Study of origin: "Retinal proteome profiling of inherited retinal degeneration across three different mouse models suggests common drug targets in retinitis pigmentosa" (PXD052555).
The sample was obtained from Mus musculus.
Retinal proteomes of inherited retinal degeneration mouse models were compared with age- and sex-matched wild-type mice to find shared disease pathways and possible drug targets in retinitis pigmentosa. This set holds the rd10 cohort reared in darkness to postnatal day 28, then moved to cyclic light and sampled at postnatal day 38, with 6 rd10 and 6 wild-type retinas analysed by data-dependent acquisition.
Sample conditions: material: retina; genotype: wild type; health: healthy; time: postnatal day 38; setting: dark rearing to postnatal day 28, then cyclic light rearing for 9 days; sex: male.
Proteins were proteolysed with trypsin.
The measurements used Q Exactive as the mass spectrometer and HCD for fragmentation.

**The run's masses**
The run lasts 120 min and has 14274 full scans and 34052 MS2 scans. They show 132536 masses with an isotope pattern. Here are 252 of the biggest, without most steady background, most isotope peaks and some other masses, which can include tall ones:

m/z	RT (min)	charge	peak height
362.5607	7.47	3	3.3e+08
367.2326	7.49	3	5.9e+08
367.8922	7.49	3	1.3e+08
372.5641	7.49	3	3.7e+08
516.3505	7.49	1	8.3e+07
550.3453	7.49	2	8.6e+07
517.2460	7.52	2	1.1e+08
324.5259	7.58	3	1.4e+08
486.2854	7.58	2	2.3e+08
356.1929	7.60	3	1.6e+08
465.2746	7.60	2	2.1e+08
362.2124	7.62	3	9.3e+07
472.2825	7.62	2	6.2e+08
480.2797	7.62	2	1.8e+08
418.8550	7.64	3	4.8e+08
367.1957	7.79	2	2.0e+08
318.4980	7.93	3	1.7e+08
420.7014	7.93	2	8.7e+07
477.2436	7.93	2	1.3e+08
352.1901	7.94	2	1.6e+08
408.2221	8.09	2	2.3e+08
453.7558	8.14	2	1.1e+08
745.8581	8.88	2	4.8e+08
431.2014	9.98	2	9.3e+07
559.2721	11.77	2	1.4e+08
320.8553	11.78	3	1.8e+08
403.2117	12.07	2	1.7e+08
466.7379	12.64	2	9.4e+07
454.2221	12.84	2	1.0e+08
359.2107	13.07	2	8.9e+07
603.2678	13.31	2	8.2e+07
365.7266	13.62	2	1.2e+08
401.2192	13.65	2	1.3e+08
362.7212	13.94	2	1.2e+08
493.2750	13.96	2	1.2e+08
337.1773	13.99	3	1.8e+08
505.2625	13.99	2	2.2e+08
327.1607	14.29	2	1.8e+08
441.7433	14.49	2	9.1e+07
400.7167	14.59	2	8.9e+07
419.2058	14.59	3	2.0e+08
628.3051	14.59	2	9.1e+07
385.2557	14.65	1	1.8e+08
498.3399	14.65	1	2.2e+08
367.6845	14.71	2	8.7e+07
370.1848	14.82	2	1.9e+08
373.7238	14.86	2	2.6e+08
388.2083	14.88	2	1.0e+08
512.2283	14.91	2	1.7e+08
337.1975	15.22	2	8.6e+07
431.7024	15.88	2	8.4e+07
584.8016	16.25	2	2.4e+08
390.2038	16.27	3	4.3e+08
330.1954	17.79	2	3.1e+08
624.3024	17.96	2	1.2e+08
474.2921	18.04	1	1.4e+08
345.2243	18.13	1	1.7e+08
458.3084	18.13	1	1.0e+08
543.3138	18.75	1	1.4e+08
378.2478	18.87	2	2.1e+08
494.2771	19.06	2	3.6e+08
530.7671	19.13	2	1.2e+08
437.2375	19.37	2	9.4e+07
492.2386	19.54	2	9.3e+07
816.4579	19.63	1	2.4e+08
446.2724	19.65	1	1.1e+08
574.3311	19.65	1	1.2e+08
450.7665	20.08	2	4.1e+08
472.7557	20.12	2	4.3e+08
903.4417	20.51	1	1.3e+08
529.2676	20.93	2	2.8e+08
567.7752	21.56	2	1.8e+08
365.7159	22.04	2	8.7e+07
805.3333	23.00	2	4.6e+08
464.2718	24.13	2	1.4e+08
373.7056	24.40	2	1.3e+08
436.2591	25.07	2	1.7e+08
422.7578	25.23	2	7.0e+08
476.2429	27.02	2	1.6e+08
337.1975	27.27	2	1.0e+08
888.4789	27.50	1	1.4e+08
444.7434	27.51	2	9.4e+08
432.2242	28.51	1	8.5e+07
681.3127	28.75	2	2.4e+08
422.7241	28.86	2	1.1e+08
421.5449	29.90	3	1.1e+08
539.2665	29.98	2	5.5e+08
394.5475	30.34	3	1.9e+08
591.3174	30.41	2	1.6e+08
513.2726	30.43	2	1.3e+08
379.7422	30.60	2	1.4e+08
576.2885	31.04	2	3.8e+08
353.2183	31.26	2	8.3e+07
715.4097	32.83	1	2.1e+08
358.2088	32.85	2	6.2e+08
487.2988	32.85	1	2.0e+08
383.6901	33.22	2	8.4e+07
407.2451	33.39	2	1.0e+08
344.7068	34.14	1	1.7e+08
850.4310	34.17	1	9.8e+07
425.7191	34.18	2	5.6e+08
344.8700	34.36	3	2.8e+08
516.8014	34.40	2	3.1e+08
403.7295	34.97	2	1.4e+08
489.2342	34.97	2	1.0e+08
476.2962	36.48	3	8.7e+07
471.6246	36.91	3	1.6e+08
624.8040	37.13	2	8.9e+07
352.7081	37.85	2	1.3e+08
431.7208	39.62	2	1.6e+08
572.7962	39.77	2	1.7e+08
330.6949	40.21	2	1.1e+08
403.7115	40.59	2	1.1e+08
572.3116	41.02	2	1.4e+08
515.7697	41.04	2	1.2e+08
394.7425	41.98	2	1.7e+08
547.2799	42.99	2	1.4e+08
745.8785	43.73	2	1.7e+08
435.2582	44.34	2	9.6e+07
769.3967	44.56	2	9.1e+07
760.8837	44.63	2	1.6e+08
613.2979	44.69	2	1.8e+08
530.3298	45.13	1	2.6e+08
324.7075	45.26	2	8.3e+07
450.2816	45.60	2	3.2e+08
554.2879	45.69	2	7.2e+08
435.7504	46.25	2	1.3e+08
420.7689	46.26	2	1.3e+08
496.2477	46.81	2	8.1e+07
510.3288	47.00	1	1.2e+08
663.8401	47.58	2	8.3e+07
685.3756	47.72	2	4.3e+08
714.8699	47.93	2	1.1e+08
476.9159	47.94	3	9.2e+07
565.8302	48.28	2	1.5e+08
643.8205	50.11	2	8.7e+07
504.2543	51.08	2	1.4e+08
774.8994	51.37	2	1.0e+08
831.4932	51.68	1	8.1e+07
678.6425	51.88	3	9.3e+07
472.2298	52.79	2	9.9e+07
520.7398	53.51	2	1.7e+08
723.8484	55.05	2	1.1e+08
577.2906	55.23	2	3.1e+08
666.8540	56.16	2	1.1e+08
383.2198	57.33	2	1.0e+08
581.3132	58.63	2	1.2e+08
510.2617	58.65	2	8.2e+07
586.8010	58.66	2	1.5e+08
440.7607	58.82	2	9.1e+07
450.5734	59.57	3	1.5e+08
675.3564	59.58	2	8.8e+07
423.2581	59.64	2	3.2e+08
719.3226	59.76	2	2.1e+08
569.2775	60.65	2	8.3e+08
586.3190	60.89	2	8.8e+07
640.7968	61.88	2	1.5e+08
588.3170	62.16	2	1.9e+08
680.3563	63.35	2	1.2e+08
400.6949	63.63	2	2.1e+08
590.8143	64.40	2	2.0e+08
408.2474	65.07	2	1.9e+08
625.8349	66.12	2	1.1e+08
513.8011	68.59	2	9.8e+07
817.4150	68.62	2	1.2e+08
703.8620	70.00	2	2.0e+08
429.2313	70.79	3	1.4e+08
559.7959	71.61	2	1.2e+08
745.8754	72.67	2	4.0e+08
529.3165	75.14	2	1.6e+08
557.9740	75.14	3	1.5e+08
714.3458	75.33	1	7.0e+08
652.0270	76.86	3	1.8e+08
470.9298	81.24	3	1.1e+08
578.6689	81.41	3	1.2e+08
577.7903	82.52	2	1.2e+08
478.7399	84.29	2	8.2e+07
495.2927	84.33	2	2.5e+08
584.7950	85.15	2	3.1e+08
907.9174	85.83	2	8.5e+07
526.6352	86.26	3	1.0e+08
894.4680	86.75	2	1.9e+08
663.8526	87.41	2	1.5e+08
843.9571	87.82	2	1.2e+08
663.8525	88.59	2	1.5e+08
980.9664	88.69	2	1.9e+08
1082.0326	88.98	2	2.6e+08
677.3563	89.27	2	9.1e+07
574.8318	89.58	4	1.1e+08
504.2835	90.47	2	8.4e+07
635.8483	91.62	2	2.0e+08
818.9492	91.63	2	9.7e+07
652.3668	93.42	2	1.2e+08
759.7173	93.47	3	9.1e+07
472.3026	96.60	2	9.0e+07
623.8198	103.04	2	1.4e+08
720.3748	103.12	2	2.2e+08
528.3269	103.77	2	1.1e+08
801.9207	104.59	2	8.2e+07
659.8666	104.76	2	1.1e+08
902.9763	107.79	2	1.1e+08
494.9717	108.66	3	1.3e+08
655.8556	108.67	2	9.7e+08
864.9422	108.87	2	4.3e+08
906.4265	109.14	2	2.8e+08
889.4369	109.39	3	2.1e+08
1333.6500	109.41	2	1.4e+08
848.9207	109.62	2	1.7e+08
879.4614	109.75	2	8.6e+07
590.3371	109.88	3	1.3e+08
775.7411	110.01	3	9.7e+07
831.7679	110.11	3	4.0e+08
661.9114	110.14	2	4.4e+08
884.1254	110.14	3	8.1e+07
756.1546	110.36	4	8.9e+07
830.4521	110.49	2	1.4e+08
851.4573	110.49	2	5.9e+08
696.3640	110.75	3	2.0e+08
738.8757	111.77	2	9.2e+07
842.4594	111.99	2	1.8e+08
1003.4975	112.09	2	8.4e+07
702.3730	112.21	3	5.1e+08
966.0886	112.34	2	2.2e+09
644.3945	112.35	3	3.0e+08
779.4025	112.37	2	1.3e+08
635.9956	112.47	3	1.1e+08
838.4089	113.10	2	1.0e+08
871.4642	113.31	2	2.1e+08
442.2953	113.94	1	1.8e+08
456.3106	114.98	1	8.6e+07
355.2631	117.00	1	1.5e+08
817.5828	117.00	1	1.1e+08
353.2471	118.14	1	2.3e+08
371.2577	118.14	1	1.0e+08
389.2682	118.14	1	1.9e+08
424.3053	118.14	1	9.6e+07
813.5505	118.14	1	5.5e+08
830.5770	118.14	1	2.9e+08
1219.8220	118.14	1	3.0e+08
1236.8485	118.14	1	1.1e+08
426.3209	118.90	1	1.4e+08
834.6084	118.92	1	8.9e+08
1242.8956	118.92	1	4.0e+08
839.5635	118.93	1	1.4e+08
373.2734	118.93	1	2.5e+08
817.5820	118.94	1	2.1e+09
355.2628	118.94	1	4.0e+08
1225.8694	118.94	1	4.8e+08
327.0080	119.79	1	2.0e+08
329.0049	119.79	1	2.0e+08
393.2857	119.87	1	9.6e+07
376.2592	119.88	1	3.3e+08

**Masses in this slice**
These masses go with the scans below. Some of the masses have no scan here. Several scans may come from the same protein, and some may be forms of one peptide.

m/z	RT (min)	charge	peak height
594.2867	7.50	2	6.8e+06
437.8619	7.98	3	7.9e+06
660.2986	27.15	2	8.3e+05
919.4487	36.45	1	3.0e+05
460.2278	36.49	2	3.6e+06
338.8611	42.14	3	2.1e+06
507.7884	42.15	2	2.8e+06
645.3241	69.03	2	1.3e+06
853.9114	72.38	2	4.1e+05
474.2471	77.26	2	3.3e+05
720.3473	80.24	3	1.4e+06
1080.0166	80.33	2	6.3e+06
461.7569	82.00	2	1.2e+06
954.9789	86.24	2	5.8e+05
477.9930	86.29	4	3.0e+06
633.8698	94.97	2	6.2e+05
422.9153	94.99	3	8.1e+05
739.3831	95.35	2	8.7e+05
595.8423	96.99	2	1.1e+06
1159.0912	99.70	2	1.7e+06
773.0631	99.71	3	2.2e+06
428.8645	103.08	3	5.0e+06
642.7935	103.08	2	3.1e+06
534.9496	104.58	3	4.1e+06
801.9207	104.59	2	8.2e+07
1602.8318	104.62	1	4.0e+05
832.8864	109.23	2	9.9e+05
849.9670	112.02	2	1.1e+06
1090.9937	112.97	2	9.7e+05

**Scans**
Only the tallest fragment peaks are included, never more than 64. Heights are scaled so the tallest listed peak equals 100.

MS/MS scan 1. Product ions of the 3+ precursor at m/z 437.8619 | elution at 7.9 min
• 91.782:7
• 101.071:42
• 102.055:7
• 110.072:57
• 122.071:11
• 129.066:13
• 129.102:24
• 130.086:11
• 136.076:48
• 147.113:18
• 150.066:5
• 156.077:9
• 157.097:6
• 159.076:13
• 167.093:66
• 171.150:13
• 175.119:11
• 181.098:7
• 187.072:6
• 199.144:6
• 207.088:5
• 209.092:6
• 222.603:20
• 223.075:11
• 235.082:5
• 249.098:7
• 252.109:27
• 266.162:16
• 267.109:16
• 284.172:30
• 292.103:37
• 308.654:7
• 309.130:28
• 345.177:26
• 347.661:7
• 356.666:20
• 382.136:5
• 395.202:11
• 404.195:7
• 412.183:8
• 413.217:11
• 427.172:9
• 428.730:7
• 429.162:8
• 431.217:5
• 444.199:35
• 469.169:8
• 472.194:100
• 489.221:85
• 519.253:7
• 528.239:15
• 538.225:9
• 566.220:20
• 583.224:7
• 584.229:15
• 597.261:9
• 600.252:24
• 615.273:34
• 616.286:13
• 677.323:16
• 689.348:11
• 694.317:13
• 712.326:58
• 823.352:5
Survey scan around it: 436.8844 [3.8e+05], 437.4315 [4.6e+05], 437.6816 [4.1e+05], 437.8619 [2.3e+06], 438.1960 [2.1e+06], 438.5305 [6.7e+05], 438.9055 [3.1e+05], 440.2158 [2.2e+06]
Peptide call: (+57.02)-HGGYQPSDEHK
Match probability: 50%
Runners-up: H(+57.02)GGYQPSDEHK [20%]
Source protein: Creatine kinase B-type (Ckb, Q04447), if the peptide is right
Interpreted peaks, assuming the first:
b4 472.194
a1 167.093
y6 712.326
immonium H 110.072
immonium Y 136.076
immonium Q 101.071
a4 444.199
y5 615.273
y2 284.172
b3 309.130
b2 252.109
y1-H2O 129.102
b5 600.252
int(PSDEH) 566.220
y6++ 356.666
y1 147.113
int(EH) 267.109
y2-H2O 266.162
y4 528.239
y6-H2O 694.317
y3-H2O 395.202
y1-NH3 130.086
y3 413.217
y5-H2O 597.261
int(PSDE) 429.162
y7-NH3++ 412.183
int(SDEH) 469.169
b5-NH3 583.224
int(EH-H2O) 249.098
y6-H2O++ 347.661
immonium E 102.055
int(DEH) 382.136
y7-NH3 823.352

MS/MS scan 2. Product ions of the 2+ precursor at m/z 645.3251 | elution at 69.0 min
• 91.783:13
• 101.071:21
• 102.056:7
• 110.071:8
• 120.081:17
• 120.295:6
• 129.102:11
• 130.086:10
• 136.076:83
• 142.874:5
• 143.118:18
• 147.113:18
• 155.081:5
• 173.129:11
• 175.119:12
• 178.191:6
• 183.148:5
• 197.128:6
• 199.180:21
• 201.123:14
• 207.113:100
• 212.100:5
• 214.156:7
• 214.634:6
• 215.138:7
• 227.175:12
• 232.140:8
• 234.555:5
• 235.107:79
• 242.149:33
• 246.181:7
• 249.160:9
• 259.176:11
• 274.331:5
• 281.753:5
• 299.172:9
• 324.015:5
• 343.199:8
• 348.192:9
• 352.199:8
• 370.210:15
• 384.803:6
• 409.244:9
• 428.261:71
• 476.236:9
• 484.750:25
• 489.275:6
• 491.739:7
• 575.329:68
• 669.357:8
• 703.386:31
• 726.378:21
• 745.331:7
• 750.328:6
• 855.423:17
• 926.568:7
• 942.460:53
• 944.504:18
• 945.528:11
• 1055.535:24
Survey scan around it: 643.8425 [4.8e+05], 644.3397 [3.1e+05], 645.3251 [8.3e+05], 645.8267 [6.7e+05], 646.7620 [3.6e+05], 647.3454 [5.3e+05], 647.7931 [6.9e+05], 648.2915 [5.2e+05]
Peptide call: AYLSEGPYYVK
Match probability: 99%
Source protein: 26S proteasome non-ATPase regulatory subunit 5 (Psmd5, Q8BJY1)
Interpreted peaks:
a2 207.113
immonium Y 136.076
b2 235.107
y8 942.460
y9 1055.535
y6 726.378
y1 147.113
y7 855.423
int(LS) 201.123
int(LS-CO) 173.129
y1-H2O 129.102
y1-NH3 130.086
b3 348.192
y3 409.244
y5 669.357
y2 246.181
immonium E 102.056
int(GP) 155.081

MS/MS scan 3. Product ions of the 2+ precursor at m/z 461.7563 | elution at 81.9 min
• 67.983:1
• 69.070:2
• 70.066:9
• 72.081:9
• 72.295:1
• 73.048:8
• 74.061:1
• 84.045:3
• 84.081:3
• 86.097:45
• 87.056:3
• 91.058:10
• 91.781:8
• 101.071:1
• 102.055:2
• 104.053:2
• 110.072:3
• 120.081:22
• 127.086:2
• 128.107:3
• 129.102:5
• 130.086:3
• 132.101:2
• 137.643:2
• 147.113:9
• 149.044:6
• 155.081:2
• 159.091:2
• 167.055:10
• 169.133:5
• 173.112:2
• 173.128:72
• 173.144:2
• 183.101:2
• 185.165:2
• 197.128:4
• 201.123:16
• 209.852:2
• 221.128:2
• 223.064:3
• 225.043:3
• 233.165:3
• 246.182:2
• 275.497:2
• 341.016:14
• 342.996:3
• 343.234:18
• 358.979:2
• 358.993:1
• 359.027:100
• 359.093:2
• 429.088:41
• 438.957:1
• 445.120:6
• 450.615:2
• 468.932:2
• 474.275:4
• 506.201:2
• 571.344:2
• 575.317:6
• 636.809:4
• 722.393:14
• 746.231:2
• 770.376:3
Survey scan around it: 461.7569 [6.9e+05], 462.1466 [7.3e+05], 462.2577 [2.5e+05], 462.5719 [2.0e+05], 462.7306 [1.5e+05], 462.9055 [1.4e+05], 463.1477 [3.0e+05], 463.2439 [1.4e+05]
Peptide call: SLFTMPVK
Match probability: 99%
Source protein: Cell adhesion molecule 2 (Cadm2, Q8BLQ9)
Interpreted peaks:
a2 173.128
immonium L/I 86.097
immonium F 120.081
y3 343.234
b2 201.123
y6 722.393
immonium V 72.081
immonium P 70.066
y1 147.113
y5 575.317
int(PV-CO) 169.133
y1-H2O 129.102
y4 474.275
int(PV) 197.128
y1-NH3 130.086
immonium K-NH3 84.081
immonium M 104.053
y2 246.182
immonium T 74.061

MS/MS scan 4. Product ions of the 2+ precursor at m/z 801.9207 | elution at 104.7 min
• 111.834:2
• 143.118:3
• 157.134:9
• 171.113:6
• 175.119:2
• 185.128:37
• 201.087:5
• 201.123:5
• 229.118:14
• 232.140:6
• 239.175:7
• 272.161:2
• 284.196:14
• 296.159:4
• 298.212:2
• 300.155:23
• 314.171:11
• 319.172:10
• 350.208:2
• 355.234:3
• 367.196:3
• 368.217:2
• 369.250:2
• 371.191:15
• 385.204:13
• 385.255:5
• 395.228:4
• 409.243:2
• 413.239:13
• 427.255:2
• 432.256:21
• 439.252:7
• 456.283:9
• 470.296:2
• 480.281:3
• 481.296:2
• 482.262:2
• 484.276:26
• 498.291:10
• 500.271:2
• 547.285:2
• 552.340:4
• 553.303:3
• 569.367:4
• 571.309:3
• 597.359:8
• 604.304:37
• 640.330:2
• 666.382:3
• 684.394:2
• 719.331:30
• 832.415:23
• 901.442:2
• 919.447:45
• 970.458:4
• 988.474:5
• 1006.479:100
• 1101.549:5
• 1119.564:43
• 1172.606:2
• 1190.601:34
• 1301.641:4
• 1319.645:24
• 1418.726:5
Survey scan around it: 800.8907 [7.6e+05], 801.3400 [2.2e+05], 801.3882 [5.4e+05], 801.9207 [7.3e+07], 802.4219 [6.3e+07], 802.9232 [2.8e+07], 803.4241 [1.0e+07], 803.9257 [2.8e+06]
Peptide call: LAVEALSSLDGDLSGR
Match probability: 99%
Source protein: Creatine kinase B-type (Ckb, Q04447)
Interpreted peaks:
y10 1006.479
y9 919.447
y11 1119.564
b2 185.128
y6 604.304
y12 1190.601
y7 719.331
b5 484.276
y13 1319.645
int(AVE) 300.155
y8 832.415
y4 432.256
int(AVEA) 371.191
b3 284.196
int(VE) 229.118
b4 413.239
int(EAL) 314.171
y3 319.172
a2 157.134
a5 456.283
b6 597.359
int(AV) 171.113
y2 232.140
y10-H2O 988.474
int(EA) 201.087
int(LS) 201.123
y11-H2O 1101.549
int(EAL-H2O) 296.159
a6 569.367
b4-H2O 395.228
y13-H2O 1301.641
b7-H2O 666.382
int(AV-CO) 143.118
b7 684.394
y5 547.285
y9-H2O 901.442
int(ALS) 272.161
y1 175.119

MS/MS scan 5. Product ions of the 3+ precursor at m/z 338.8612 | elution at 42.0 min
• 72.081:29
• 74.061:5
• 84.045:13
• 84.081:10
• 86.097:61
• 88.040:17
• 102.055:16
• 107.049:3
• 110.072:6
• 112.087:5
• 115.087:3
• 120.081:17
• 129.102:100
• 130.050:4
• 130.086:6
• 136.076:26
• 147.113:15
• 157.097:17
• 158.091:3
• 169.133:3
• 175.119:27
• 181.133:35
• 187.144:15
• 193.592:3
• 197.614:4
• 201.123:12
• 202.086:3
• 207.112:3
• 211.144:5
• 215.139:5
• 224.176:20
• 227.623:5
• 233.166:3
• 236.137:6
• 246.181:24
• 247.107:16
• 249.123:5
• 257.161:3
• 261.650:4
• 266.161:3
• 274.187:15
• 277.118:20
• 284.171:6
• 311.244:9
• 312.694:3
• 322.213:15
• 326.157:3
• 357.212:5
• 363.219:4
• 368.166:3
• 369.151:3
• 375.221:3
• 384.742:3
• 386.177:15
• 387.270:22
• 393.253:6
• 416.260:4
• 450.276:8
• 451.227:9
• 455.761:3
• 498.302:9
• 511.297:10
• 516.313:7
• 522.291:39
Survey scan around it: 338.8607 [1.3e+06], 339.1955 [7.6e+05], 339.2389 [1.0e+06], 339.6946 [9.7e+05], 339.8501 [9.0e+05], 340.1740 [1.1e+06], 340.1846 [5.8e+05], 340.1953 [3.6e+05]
Peptide call: DNRIELVR
Match probability: 99%
Source protein: Cell adhesion molecule 2 (Cadm2, Q8BLQ9)
Interpreted peaks:
immonium L/I 86.097
immonium V 72.081
y1 175.119
y3 387.270
a1 88.040
immonium E 102.055
b3 386.177
y2 274.187
immonium E-H2O 84.045
y4-H2O 498.302
y7++ 450.276
y4 516.313
y6++ 393.253
immonium R-NH3 112.087
b3-NH3 369.151
y1-NH3 158.091
y6-NH3++ 384.742
y2-NH3 257.161
b3++ 193.592
b3-H2O 368.166

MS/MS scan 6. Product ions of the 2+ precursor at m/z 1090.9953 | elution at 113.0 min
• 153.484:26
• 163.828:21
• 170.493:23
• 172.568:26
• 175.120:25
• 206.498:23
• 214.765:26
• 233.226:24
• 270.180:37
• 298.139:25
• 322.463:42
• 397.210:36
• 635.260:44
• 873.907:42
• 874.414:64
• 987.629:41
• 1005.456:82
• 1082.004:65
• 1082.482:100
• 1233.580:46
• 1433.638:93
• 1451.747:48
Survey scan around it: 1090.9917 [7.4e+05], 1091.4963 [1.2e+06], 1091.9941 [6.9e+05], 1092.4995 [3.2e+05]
Peptide call: TAFDEAIAELDTLNEESYK, carrying a sodium ion in place of a proton (+21.982 Da) at an undetermined site
Match probability: 40%
Source protein: 14-3-3 protein beta/alpha (Ywhab, Q9CQV8), if the peptide is right
Interpreted peaks:
precursor-NH3++ 1082.482
y12 1433.638
y8 1005.456
precursor-H2O++ 1082.004
y15++ M+1 874.414
y10 1233.580
b6 635.260
y15++ 873.907
y3 397.210

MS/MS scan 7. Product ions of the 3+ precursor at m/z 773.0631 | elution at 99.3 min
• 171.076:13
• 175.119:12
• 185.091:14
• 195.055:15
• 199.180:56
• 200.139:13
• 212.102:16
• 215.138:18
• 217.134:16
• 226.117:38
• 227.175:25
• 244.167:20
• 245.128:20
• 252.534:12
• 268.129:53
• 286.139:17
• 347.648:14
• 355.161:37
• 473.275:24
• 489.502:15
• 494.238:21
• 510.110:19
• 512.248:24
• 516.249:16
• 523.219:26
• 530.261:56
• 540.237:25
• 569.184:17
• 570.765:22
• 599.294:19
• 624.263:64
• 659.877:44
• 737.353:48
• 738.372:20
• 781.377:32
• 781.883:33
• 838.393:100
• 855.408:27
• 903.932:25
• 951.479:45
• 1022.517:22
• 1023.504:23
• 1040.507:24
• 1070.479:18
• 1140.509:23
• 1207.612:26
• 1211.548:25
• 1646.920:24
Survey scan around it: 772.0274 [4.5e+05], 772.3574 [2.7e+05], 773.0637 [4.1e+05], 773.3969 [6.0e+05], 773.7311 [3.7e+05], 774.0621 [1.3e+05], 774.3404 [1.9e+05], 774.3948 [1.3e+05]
Peptide call: IIPSTPFPQEGQALTLTC(+57.02)ESK
Match probability: 90%
Source protein: Cell adhesion molecule 2 (Cadm2, Q8BLQ9)
Interpreted peaks:
y7 838.393
y5 624.263
a2 199.180
int(PSTPF) 530.261
int(PST-H2O) 268.129
y6 737.353
y8 951.479
int(PQE) 355.161
y14++ M+1 781.883
y14++ 781.377
y4 523.219
y11 1207.612
b2 227.175
int(PQEGQ) 540.237
y9 1022.517
int(PST) 286.139

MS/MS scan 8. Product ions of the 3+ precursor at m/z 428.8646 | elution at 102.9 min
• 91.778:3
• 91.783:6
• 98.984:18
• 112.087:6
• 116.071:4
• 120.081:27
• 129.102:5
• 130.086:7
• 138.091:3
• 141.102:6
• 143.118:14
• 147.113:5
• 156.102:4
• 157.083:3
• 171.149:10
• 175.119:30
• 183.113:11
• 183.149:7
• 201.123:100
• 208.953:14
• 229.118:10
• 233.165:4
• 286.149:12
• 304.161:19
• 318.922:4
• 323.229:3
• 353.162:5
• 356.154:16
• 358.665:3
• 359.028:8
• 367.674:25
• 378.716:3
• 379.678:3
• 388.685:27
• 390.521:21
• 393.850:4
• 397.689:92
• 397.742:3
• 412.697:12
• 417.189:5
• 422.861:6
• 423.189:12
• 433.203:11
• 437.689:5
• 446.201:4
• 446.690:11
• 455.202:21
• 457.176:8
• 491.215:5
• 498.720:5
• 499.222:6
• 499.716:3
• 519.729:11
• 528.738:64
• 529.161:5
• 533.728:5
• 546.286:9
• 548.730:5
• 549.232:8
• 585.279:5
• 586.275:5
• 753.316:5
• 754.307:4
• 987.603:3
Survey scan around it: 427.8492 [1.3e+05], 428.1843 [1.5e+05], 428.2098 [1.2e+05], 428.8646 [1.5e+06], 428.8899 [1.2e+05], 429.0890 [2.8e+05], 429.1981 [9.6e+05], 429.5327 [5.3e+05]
Peptide call: DLFDPIIEER, carrying a calcium ion in place of two protons (+37.947 Da) at an undetermined site
Match probability: 90%
Source protein: Creatine kinase B-type (Ckb, Q04447)
Interpreted peaks:
a2 201.123
y8++ 528.738
y1 175.119
immonium F 120.081
y7++ 455.202
y9+++ 390.521
y2 304.161
precursor-NH3+++ 423.189
y2-H2O 286.149
y3 433.203
y7-NH3++ 446.690
y8-H2O++ 519.729
b2 229.118
y4 546.286
precursor-H2O+++ 422.861
immonium R-NH3 112.087
b4 529.161
y9++ 585.279
y7-H2O++ 446.201
y6++ 378.716

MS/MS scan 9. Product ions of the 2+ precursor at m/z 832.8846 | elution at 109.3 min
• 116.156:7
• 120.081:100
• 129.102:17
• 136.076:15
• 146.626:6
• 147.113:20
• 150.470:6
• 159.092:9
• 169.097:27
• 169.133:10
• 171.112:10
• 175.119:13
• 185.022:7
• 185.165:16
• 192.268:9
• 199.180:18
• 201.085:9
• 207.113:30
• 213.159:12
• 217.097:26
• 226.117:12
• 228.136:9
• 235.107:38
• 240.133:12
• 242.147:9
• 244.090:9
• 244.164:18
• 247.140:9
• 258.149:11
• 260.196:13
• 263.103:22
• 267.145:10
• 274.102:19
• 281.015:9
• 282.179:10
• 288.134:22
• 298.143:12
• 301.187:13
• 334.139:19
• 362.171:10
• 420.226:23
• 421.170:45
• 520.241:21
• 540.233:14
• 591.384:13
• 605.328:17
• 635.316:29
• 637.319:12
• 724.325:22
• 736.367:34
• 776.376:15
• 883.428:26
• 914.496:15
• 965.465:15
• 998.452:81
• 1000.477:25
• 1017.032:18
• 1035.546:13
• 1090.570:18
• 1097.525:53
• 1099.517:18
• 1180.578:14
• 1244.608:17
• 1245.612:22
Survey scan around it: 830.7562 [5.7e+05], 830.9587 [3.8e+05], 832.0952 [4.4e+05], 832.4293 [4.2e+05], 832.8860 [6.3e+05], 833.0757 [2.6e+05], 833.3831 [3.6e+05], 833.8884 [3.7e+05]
Peptide call: FSADFVDFTSQC(+57.02)LK
Match probability: 99%
Source protein: Dual specificity mitogen-activated protein kinase kinase 6 (Map2k6, P70236)
Interpreted peaks:
immonium F 120.081
y8 998.452
y9 1097.525
b4 421.170
b2 235.107
y6 736.367
a2 207.113
y5 635.316
y7 883.428
b2-H2O 217.097
y3 420.226
int(DF) 263.103
y10 M+1 1245.612
b3-H2O 288.134
y1 147.113
int(SAD) 274.102
int(ADF) 334.139
y10 1244.608
y1-H2O 129.102
y2 260.196
int(DFV) 362.171

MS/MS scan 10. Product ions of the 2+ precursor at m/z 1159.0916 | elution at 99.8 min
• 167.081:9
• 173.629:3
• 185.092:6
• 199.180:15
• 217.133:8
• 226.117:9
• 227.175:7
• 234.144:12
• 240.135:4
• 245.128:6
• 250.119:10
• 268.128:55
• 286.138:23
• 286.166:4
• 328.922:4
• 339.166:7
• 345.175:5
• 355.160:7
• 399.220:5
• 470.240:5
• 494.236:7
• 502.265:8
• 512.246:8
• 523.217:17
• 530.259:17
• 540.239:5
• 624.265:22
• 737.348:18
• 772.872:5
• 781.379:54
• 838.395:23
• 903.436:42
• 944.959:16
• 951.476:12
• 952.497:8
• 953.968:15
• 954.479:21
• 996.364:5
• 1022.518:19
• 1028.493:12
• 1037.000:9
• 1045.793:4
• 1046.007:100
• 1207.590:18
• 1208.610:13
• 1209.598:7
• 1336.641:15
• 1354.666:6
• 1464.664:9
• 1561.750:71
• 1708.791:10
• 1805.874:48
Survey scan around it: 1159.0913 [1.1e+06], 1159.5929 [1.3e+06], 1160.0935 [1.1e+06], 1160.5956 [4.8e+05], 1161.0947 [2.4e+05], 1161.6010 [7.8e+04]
The same neutral mass as scan 7, in a different charge state. Shared peaks include that scan's y4, y5, y6, y7, y8, y9, y11 and y14++.
Peptide call: IIPSTPFPQEGQALTLTC(+57.02)ESK
Match probability: 99%
Source protein: Cell adhesion molecule 2 (Cadm2, Q8BLQ9)
Interpreted peaks:
y19++ 1046.007
y14 1561.750
int(PST-H2O) 268.128
y14++ 781.379
y16 1805.874
y16++ 903.436
y7 838.395
int(PST) 286.138
y5 624.265
y9 1022.518
y6 737.348
y11 1207.590
y4 523.217
int(PSTPF) 530.259
y17-H2O++ 944.959
y17++ 953.968
y12 1336.641
a2 199.180
y8 951.476
y2 234.144
int(PS-H2O) 167.081
y19-H2O++ 1037.000
int(PQ) 226.117
int(PF-CO) 217.133
b2 227.175
int(PQE) 355.160
int(PS) 185.092
int(PF) 245.128
y14-NH3++ 772.872
int(PFPQ) 470.240
int(IPST) 399.220
y3-H2O 345.175
int(PQEGQ) 540.239

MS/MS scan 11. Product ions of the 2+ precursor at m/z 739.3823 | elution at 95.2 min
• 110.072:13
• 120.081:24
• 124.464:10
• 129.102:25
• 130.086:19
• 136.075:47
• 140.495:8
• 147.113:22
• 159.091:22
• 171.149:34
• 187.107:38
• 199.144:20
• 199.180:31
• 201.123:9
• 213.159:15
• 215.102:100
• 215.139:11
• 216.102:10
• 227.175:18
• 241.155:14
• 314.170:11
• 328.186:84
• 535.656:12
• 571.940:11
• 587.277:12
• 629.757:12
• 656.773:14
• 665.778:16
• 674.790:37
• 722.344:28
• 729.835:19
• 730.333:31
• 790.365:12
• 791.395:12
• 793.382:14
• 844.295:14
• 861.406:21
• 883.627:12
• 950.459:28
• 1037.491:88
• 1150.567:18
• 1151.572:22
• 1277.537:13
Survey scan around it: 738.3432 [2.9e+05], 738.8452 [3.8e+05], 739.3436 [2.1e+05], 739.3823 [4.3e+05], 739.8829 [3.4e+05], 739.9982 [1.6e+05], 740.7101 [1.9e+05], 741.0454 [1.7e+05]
Peptide call: DVLLSDLTNC(+57.02)TVK
Match probability: 99%
Source protein: Tubulin-specific chaperone C (Tbcc, Q8VCN9)
Interpreted peaks:
b2 215.102
y9 1037.491
b3 328.186
a2 187.107
int(LL-CO) 199.180
y6 722.344
y8 950.459
y1-H2O 129.102
y10 M+1 1151.572
y1 147.113
y1-NH3 130.086
int(LL) 227.175
y10 1150.567
int(VL) 213.159
int(LT) 215.139
int(LS) 201.123

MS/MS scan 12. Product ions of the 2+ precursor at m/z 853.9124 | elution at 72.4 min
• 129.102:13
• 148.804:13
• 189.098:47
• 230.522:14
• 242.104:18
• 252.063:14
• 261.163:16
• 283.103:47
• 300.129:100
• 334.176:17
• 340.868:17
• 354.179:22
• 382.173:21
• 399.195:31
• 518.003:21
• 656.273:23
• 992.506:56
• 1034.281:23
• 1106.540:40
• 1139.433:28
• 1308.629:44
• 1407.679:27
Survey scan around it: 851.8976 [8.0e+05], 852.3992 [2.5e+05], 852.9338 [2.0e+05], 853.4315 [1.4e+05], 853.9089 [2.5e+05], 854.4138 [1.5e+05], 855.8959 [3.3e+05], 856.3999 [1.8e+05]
Peptide call: NGQVVC(+57.02)SIQENPSFK
Match probability: 60%
Source protein: Protocadherin gamma A9 (Pcdhga9, Q91XX9), if the peptide is right
Interpreted peaks:
b3 300.129
b3-NH3 283.103
y11 1308.629
b4 399.195
y12 1407.679
b4-NH3 382.173
y1-H2O 129.102

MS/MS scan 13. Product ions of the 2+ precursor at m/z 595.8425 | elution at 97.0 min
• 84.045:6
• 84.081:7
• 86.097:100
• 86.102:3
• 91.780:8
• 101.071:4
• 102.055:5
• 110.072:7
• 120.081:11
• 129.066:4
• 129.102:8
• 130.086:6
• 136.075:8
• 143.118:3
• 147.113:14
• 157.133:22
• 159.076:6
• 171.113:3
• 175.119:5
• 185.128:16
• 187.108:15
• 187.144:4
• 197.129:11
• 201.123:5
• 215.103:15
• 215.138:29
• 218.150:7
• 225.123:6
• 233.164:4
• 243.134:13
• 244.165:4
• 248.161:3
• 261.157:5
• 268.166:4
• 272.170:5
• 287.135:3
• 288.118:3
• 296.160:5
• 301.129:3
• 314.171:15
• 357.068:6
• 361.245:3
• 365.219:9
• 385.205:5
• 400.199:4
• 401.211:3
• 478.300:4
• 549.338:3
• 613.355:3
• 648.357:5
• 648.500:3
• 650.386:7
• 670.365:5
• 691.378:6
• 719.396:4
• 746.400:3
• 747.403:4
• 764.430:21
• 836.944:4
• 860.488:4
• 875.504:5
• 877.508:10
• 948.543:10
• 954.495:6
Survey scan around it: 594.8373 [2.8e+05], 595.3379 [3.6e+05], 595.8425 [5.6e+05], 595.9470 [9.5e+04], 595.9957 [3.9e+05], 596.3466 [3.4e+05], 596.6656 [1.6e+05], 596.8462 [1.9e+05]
Peptide call: ELALNTALFAK
Match probability: 99%
Source protein: Sorting nexin-1 (Snx1, Q9WV80)
Interpreted peaks:
immonium L/I 86.097
a2 215.138
int(LA-CO) 157.133
y7 764.430
int(LA) 185.128
b3 314.171
y1 147.113
b2 243.134
immonium F 120.081
y9 948.543
y8 877.508
y3 365.219
y1-H2O 129.102
y6 650.386
y2 218.150
immonium K-NH3 84.081
immonium E-H2O 84.045
b2-H2O 225.123
y1-NH3 130.086
b3-H2O 296.160
int(LF) 261.157
a1 102.055
y2-NH3 201.123
y4 478.300
int(LF-CO) 233.164
y7-NH3 747.403
y8-NH3 860.488
int(NTA) 287.135
y5 549.338

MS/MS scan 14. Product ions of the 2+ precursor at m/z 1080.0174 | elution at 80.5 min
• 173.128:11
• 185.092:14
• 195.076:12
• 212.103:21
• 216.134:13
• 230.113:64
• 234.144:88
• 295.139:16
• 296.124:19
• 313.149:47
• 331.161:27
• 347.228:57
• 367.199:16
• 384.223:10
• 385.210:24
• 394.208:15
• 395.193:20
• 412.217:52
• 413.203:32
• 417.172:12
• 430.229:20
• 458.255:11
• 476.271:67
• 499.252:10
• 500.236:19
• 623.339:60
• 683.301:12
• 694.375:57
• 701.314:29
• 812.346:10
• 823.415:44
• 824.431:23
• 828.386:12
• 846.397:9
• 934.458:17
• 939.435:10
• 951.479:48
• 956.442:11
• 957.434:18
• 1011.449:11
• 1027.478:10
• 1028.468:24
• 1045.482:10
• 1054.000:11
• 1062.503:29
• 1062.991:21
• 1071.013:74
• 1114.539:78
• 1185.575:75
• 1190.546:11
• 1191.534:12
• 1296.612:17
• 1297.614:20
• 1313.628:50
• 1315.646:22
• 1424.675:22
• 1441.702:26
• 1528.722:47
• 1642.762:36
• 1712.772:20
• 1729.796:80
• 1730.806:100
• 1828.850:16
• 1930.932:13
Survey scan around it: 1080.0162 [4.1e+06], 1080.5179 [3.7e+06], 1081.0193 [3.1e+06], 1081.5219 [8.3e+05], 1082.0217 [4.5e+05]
Peptide call: QTTVSNSQQAYQEAFEISK
Match probability: 99%
Source protein: 14-3-3 protein beta/alpha (Ywhab, Q9CQV8)
Interpreted peaks:
y15 M+1 1730.806
y2 234.144
y15 1729.796
y9 1114.539
y10 1185.575
precursor-H2O++ 1071.013
y4 476.271
b2 230.113
y5 623.339
y6 694.375
y3 347.228
b4-H2O 412.217
y11 1313.628
y8 951.479
b3-H2O 313.149
y13 1528.722
y7 823.415
y14 1642.762
b4-NH3 413.203
b7-NH3 701.314
b3 331.161
y12 1441.702
b10-NH3 1028.468
y12-NH3 1424.675
b2-H2O 212.103
y15-NH3 1712.772
b4 430.229
y11-NH3 M+1 1297.614
b5-NH3 500.236
b9-NH3 957.434
y8-NH3 934.458
y11-NH3 1296.612
y16 1828.850
y2-H2O 216.134
int(SNSQ) 417.172
b11-NH3 1191.534
b8-H2O 828.386
b9-H2O 956.442
y4-H2O 458.255
b11-H2O 1190.546
b10 1045.482
b10-H2O 1027.478
b5-H2O 499.252
b8 846.397

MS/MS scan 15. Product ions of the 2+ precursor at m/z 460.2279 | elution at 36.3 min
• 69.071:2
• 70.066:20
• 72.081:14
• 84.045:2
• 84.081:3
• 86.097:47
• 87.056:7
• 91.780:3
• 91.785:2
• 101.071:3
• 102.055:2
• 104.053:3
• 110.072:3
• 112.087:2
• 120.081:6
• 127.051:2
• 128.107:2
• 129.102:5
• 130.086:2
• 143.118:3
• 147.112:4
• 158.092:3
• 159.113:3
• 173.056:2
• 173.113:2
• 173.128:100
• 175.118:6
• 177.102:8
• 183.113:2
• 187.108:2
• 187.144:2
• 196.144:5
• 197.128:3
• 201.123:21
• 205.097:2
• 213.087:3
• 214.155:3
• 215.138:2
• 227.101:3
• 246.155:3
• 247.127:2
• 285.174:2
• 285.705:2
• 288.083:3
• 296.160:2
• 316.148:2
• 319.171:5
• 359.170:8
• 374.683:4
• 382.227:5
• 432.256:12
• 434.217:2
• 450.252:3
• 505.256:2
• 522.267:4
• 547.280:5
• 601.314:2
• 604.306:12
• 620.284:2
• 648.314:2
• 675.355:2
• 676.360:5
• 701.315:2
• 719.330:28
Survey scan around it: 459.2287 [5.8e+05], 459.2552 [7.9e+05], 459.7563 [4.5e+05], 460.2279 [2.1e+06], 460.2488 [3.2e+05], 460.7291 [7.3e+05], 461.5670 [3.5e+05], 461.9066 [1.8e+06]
Relative to scan 4, the neutral mass is about 683.39 Da lighter. Recurring here: that scan's y1, y3, y4, y5, y6 and y7.
Peptide call: SLDGDLSGR
Match probability: 99%
Source protein: Creatine kinase B-type (Ckb, Q04447)
Interpreted peaks:
a2 173.128
immonium L/I 86.097
y7 719.330
b2 201.123
y4 432.256
y6 604.306
y1 175.118
y3 319.171
y5 547.280
y1-NH3 158.092
int(DGD) 288.083
int(DG) 173.056
b3 316.148
y7-H2O 701.315
immonium R-NH3 112.087
b2-H2O 183.113

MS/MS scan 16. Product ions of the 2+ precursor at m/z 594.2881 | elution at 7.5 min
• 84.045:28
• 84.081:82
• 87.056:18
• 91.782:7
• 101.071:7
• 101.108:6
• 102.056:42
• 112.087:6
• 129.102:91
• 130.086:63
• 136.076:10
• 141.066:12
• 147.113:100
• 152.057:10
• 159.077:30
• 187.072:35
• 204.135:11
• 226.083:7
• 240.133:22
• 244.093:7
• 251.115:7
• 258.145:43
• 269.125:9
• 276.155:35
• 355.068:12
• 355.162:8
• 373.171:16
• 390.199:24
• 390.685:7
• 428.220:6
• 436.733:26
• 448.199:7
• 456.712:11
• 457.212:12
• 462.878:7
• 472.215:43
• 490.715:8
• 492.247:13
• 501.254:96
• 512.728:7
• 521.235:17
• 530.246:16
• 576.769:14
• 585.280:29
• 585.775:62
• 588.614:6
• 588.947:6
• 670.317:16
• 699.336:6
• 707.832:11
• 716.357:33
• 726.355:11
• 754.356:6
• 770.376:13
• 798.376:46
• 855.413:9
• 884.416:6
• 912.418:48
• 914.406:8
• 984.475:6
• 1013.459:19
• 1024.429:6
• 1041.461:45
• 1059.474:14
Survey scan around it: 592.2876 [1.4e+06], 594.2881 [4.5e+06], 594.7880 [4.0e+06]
Peptide call: GEERPTQNEK
Match probability: 99%
Source protein: Heterogeneous nuclear ribonucleoprotein M (Hnrnpm, Q9D0E1)
Interpreted peaks:
y1 147.113
y8++ 501.254
y1-H2O 129.102
immonium K-NH3 84.081
y1-NH3 130.086
precursor-NH3++ 585.775
b8 912.418
b7 798.376
b9 1041.461
y2-H2O 258.145
b4 472.215
immonium E 102.056
y2 276.155
b2 187.072
y6 716.357
a2 159.077
precursor-H2O++ 585.280
immonium E-H2O 84.045
y7++ 436.733
y3 390.199
a9 1013.459
immonium N 87.056
b9++ 521.235
y3-NH3 373.171
b6 670.317
a7 770.376
y8-H2O++ 492.247
b8++ M+1 457.212
b8++ 456.712
immonium Q 101.071
int(NE-H2O) 226.083
int(NE) 244.093
b8-NH3++ 448.199
b7-H2O++ 390.685
y6-NH3 699.336
immonium K 101.108
y8-NH3 984.475
b9-NH3 1024.429
immonium R-NH3 112.087
y7-NH3++ 428.220

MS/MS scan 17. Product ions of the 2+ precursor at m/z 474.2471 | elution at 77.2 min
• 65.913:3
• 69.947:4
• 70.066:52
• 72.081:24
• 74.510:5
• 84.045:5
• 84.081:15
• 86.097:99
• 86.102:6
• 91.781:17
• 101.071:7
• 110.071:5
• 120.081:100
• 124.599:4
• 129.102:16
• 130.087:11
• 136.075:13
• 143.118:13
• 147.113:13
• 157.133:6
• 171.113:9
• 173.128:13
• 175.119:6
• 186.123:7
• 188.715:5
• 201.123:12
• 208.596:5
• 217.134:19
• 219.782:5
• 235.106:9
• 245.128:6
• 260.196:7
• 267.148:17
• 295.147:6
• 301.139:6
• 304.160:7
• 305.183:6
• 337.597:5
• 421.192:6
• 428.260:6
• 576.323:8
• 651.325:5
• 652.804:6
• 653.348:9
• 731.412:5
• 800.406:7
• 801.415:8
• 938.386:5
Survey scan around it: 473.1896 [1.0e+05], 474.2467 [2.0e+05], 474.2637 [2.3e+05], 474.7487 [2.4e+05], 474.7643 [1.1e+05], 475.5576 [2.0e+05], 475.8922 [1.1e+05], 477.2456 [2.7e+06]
Peptide call: FFEYTLK
Match probability: 55%
Source protein: Sodium/hydrogen exchanger 7 (Slc9a7, Q8BLV3), if the peptide is right
Interpreted peaks:
immonium F 120.081
immonium L/I 86.097
a2 267.148
y1-H2O 129.102
immonium K-NH3 84.081
immonium Y 136.075
y1 147.113
y1-NH3 130.087
y5 653.348
y2 260.196
b2 295.147
immonium E-H2O 84.045

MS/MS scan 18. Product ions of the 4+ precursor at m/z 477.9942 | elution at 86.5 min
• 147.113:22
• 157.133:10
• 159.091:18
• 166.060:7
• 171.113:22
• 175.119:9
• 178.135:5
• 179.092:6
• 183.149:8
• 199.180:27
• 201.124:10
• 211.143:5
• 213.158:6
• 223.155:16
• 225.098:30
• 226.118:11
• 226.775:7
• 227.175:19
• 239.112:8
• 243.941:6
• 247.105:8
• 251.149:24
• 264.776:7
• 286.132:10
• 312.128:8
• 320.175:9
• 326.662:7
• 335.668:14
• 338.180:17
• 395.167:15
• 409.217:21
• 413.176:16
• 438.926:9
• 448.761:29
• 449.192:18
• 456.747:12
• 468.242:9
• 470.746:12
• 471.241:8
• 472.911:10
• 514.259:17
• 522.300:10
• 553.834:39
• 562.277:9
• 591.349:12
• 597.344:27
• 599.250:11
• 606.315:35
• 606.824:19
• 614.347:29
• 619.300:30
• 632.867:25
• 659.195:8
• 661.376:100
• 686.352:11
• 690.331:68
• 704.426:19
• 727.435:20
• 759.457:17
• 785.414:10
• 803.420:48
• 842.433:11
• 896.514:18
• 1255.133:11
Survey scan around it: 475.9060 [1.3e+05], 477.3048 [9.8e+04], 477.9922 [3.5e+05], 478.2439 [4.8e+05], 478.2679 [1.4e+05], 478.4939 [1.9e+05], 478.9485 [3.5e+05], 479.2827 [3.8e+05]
Peptide call: SSHTWVALSHIAGLC(+57.02)NR
Match probability: 99%
Source protein: Sodium/potassium-transporting ATPase subunit alpha-3 (Atp1a3, Q6PIC6)
Interpreted peaks:
y6 690.331
y7 803.420
y11++ 606.315
y5 619.300
y3++ 225.098
int(ALSH) 409.217
immonium W 159.091
y3 449.192
int(LSH) 338.180
y9++ 514.259
b4 413.176
b4-H2O 395.167
y8++ 470.746
b5 599.250
y1 175.119
y4 562.277
b3 312.128

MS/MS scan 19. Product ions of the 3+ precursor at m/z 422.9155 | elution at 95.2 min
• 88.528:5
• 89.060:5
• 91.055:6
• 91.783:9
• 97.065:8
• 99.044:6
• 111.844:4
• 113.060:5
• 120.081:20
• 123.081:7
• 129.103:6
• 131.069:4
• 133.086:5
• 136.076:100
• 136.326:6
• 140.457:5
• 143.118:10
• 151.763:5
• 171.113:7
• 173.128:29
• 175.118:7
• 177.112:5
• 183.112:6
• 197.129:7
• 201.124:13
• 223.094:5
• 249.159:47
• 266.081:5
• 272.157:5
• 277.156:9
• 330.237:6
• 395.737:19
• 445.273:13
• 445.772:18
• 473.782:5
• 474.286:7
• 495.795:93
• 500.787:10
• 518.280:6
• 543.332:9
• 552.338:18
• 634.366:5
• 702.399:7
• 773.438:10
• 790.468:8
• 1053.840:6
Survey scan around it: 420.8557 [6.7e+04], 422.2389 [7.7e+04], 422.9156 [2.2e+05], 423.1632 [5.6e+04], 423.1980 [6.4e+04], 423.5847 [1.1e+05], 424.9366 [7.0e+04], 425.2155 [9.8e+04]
Peptide call: YLTVAAIFRGR
Match probability: 99%
Source protein: Tubulin beta-2A chain (Tubb2a, Q7TMM9) (or a close relative)
Interpreted peaks:
immonium Y 136.076
y9++ 495.795
a2 249.159
int(TV-CO) 173.128
immonium F 120.081
y7++ 395.737
y10++ 552.338
y8++ 445.273
int(TV) 201.124
int(VA-CO) 143.118
y7-NH3 773.438
y10-H2O++ 543.332
b2 277.156
y7 790.468
y6-NH3 702.399
y1 175.118
int(VA) 171.113
int(TV-H2O) 183.112
y4-NH3 518.280

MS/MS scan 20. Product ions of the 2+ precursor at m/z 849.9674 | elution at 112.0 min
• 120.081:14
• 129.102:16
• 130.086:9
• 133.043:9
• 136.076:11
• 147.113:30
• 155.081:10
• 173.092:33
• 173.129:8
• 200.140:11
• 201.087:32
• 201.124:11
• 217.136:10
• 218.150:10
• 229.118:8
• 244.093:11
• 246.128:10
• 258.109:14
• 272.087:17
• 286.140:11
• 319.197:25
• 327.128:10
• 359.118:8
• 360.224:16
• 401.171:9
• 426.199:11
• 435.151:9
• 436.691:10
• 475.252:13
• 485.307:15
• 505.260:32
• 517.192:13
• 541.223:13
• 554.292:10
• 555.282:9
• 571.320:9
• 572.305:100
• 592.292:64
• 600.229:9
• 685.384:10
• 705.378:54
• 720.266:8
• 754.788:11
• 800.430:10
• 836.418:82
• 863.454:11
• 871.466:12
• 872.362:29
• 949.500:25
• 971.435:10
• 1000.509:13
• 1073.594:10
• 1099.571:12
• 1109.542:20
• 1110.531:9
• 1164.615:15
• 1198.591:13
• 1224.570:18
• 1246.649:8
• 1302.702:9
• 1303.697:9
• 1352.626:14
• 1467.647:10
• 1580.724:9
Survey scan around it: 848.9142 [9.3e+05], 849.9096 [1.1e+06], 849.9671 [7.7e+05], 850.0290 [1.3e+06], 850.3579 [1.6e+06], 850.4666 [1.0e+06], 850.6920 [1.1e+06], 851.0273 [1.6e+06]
Peptide call: VPSLTQTVENIGAELK
Match probability: 90%
Source protein: Proton-coupled zinc antiporter SLC30A9, mitochondrial (Slc30a9, Q5IRJ6)
Interpreted peaks:
y1 147.113
y1-H2O 129.102
b11-H2O 1164.615
y15++ 800.430
y10 1073.594
y1-NH3 130.086
y12 M+1 1303.697
y12 1302.702

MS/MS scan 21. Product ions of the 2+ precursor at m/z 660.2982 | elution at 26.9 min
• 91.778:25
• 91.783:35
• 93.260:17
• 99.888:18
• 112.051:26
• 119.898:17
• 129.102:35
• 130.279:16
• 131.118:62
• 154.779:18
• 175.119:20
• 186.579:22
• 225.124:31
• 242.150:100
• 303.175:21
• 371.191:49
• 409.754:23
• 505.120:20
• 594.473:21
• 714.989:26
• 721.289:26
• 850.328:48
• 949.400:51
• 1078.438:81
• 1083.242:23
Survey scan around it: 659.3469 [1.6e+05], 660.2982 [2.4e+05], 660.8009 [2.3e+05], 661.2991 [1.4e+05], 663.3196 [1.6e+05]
Peptide call: LQEVEC(+57.02)EEQR
Match probability: 99%
Source protein: Sorting nexin-1 (Snx1, Q9WV80)
Interpreted peaks:
b2 242.150
y8 1078.438
y7 949.400
b3 371.191
y6 850.328
b2-NH3 225.124
y5 721.289
y2 303.175
y1 175.119

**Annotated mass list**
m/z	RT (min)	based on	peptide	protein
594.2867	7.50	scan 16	GEERPTQNEK	Hnrnpm
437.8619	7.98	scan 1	(+57.02)-HGGYQPSDEHK (uncertain)	Ckb, if the peptide is right
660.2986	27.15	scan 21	LQEVEC(+57.02)EEQR	Snx1
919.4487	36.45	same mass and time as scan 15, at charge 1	SLDGDLSGR	Ckb
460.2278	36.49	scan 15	SLDGDLSGR	Ckb
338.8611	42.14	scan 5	DNRIELVR	Cadm2
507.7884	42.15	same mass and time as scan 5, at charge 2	DNRIELVR	Cadm2
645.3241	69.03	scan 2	AYLSEGPYYVK	Psmd5
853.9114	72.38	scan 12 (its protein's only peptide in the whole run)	NGQVVC(+57.02)SIQENPSFK (uncertain)	Pcdhga9, if the peptide is right (rests on one peptide)
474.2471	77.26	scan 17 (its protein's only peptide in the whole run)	FFEYTLK (uncertain)	Slc9a7, if the peptide is right (rests on one peptide)
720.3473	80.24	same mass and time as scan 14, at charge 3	QTTVSNSQQAYQEAFEISK	Ywhab
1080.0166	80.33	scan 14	QTTVSNSQQAYQEAFEISK	Ywhab
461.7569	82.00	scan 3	SLFTMPVK	Cadm2
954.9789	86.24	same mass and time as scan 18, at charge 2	SSHTWVALSHIAGLC(+57.02)NR	Atp1a3
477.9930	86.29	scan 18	SSHTWVALSHIAGLC(+57.02)NR	Atp1a3
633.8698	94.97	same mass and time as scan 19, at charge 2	YLTVAAIFRGR	Tubb2a (or a close relative)
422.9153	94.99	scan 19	YLTVAAIFRGR	Tubb2a (or a close relative)
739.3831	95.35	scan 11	DVLLSDLTNC(+57.02)TVK	Tbcc
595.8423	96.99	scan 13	ELALNTALFAK	Snx1
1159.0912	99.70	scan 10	IIPSTPFPQEGQALTLTC(+57.02)ESK	Cadm2
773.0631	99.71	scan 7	IIPSTPFPQEGQALTLTC(+57.02)ESK	Cadm2
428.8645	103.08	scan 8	DLFDPIIEER with a calcium ion in place of two protons (+37.947 Da) (unlocalised)	Ckb
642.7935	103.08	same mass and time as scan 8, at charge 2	DLFDPIIEER with a calcium ion in place of two protons (+37.947 Da); the site is not settled	Ckb
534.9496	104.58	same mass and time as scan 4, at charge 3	LAVEALSSLDGDLSGR	Ckb
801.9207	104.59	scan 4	LAVEALSSLDGDLSGR	Ckb
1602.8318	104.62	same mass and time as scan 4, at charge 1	LAVEALSSLDGDLSGR	Ckb
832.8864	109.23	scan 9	FSADFVDFTSQC(+57.02)LK	Map2k6
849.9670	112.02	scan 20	VPSLTQTVENIGAELK	Slc30a9
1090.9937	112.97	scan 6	TAFDEAIAELDTLNEESYK + a sodium ion in place of a proton (+21.982 Da) (site open) (only a guess)	Ywhab, if the peptide is right

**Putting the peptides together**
- Scans 3, 5, 7 and 10: 3 peptides of Cell adhesion molecule 2 (Cadm2, Q8BLQ9). These scans cover residues 74-81, 105-112 and 231-251 of its 435 residues.
- Scans 4, 8 and 15: 3 peptides of Creatine kinase B-type (Ckb, Q04447). These scans cover residues 87-96 and 157-172 of its 381 residues. Scan 1 may belong here too.
- Scans 13 and 21: 2 peptides of Sorting nexin-1 (Snx1, Q9WV80). These scans cover residues 313-322 and 339-349 of its 522 residues.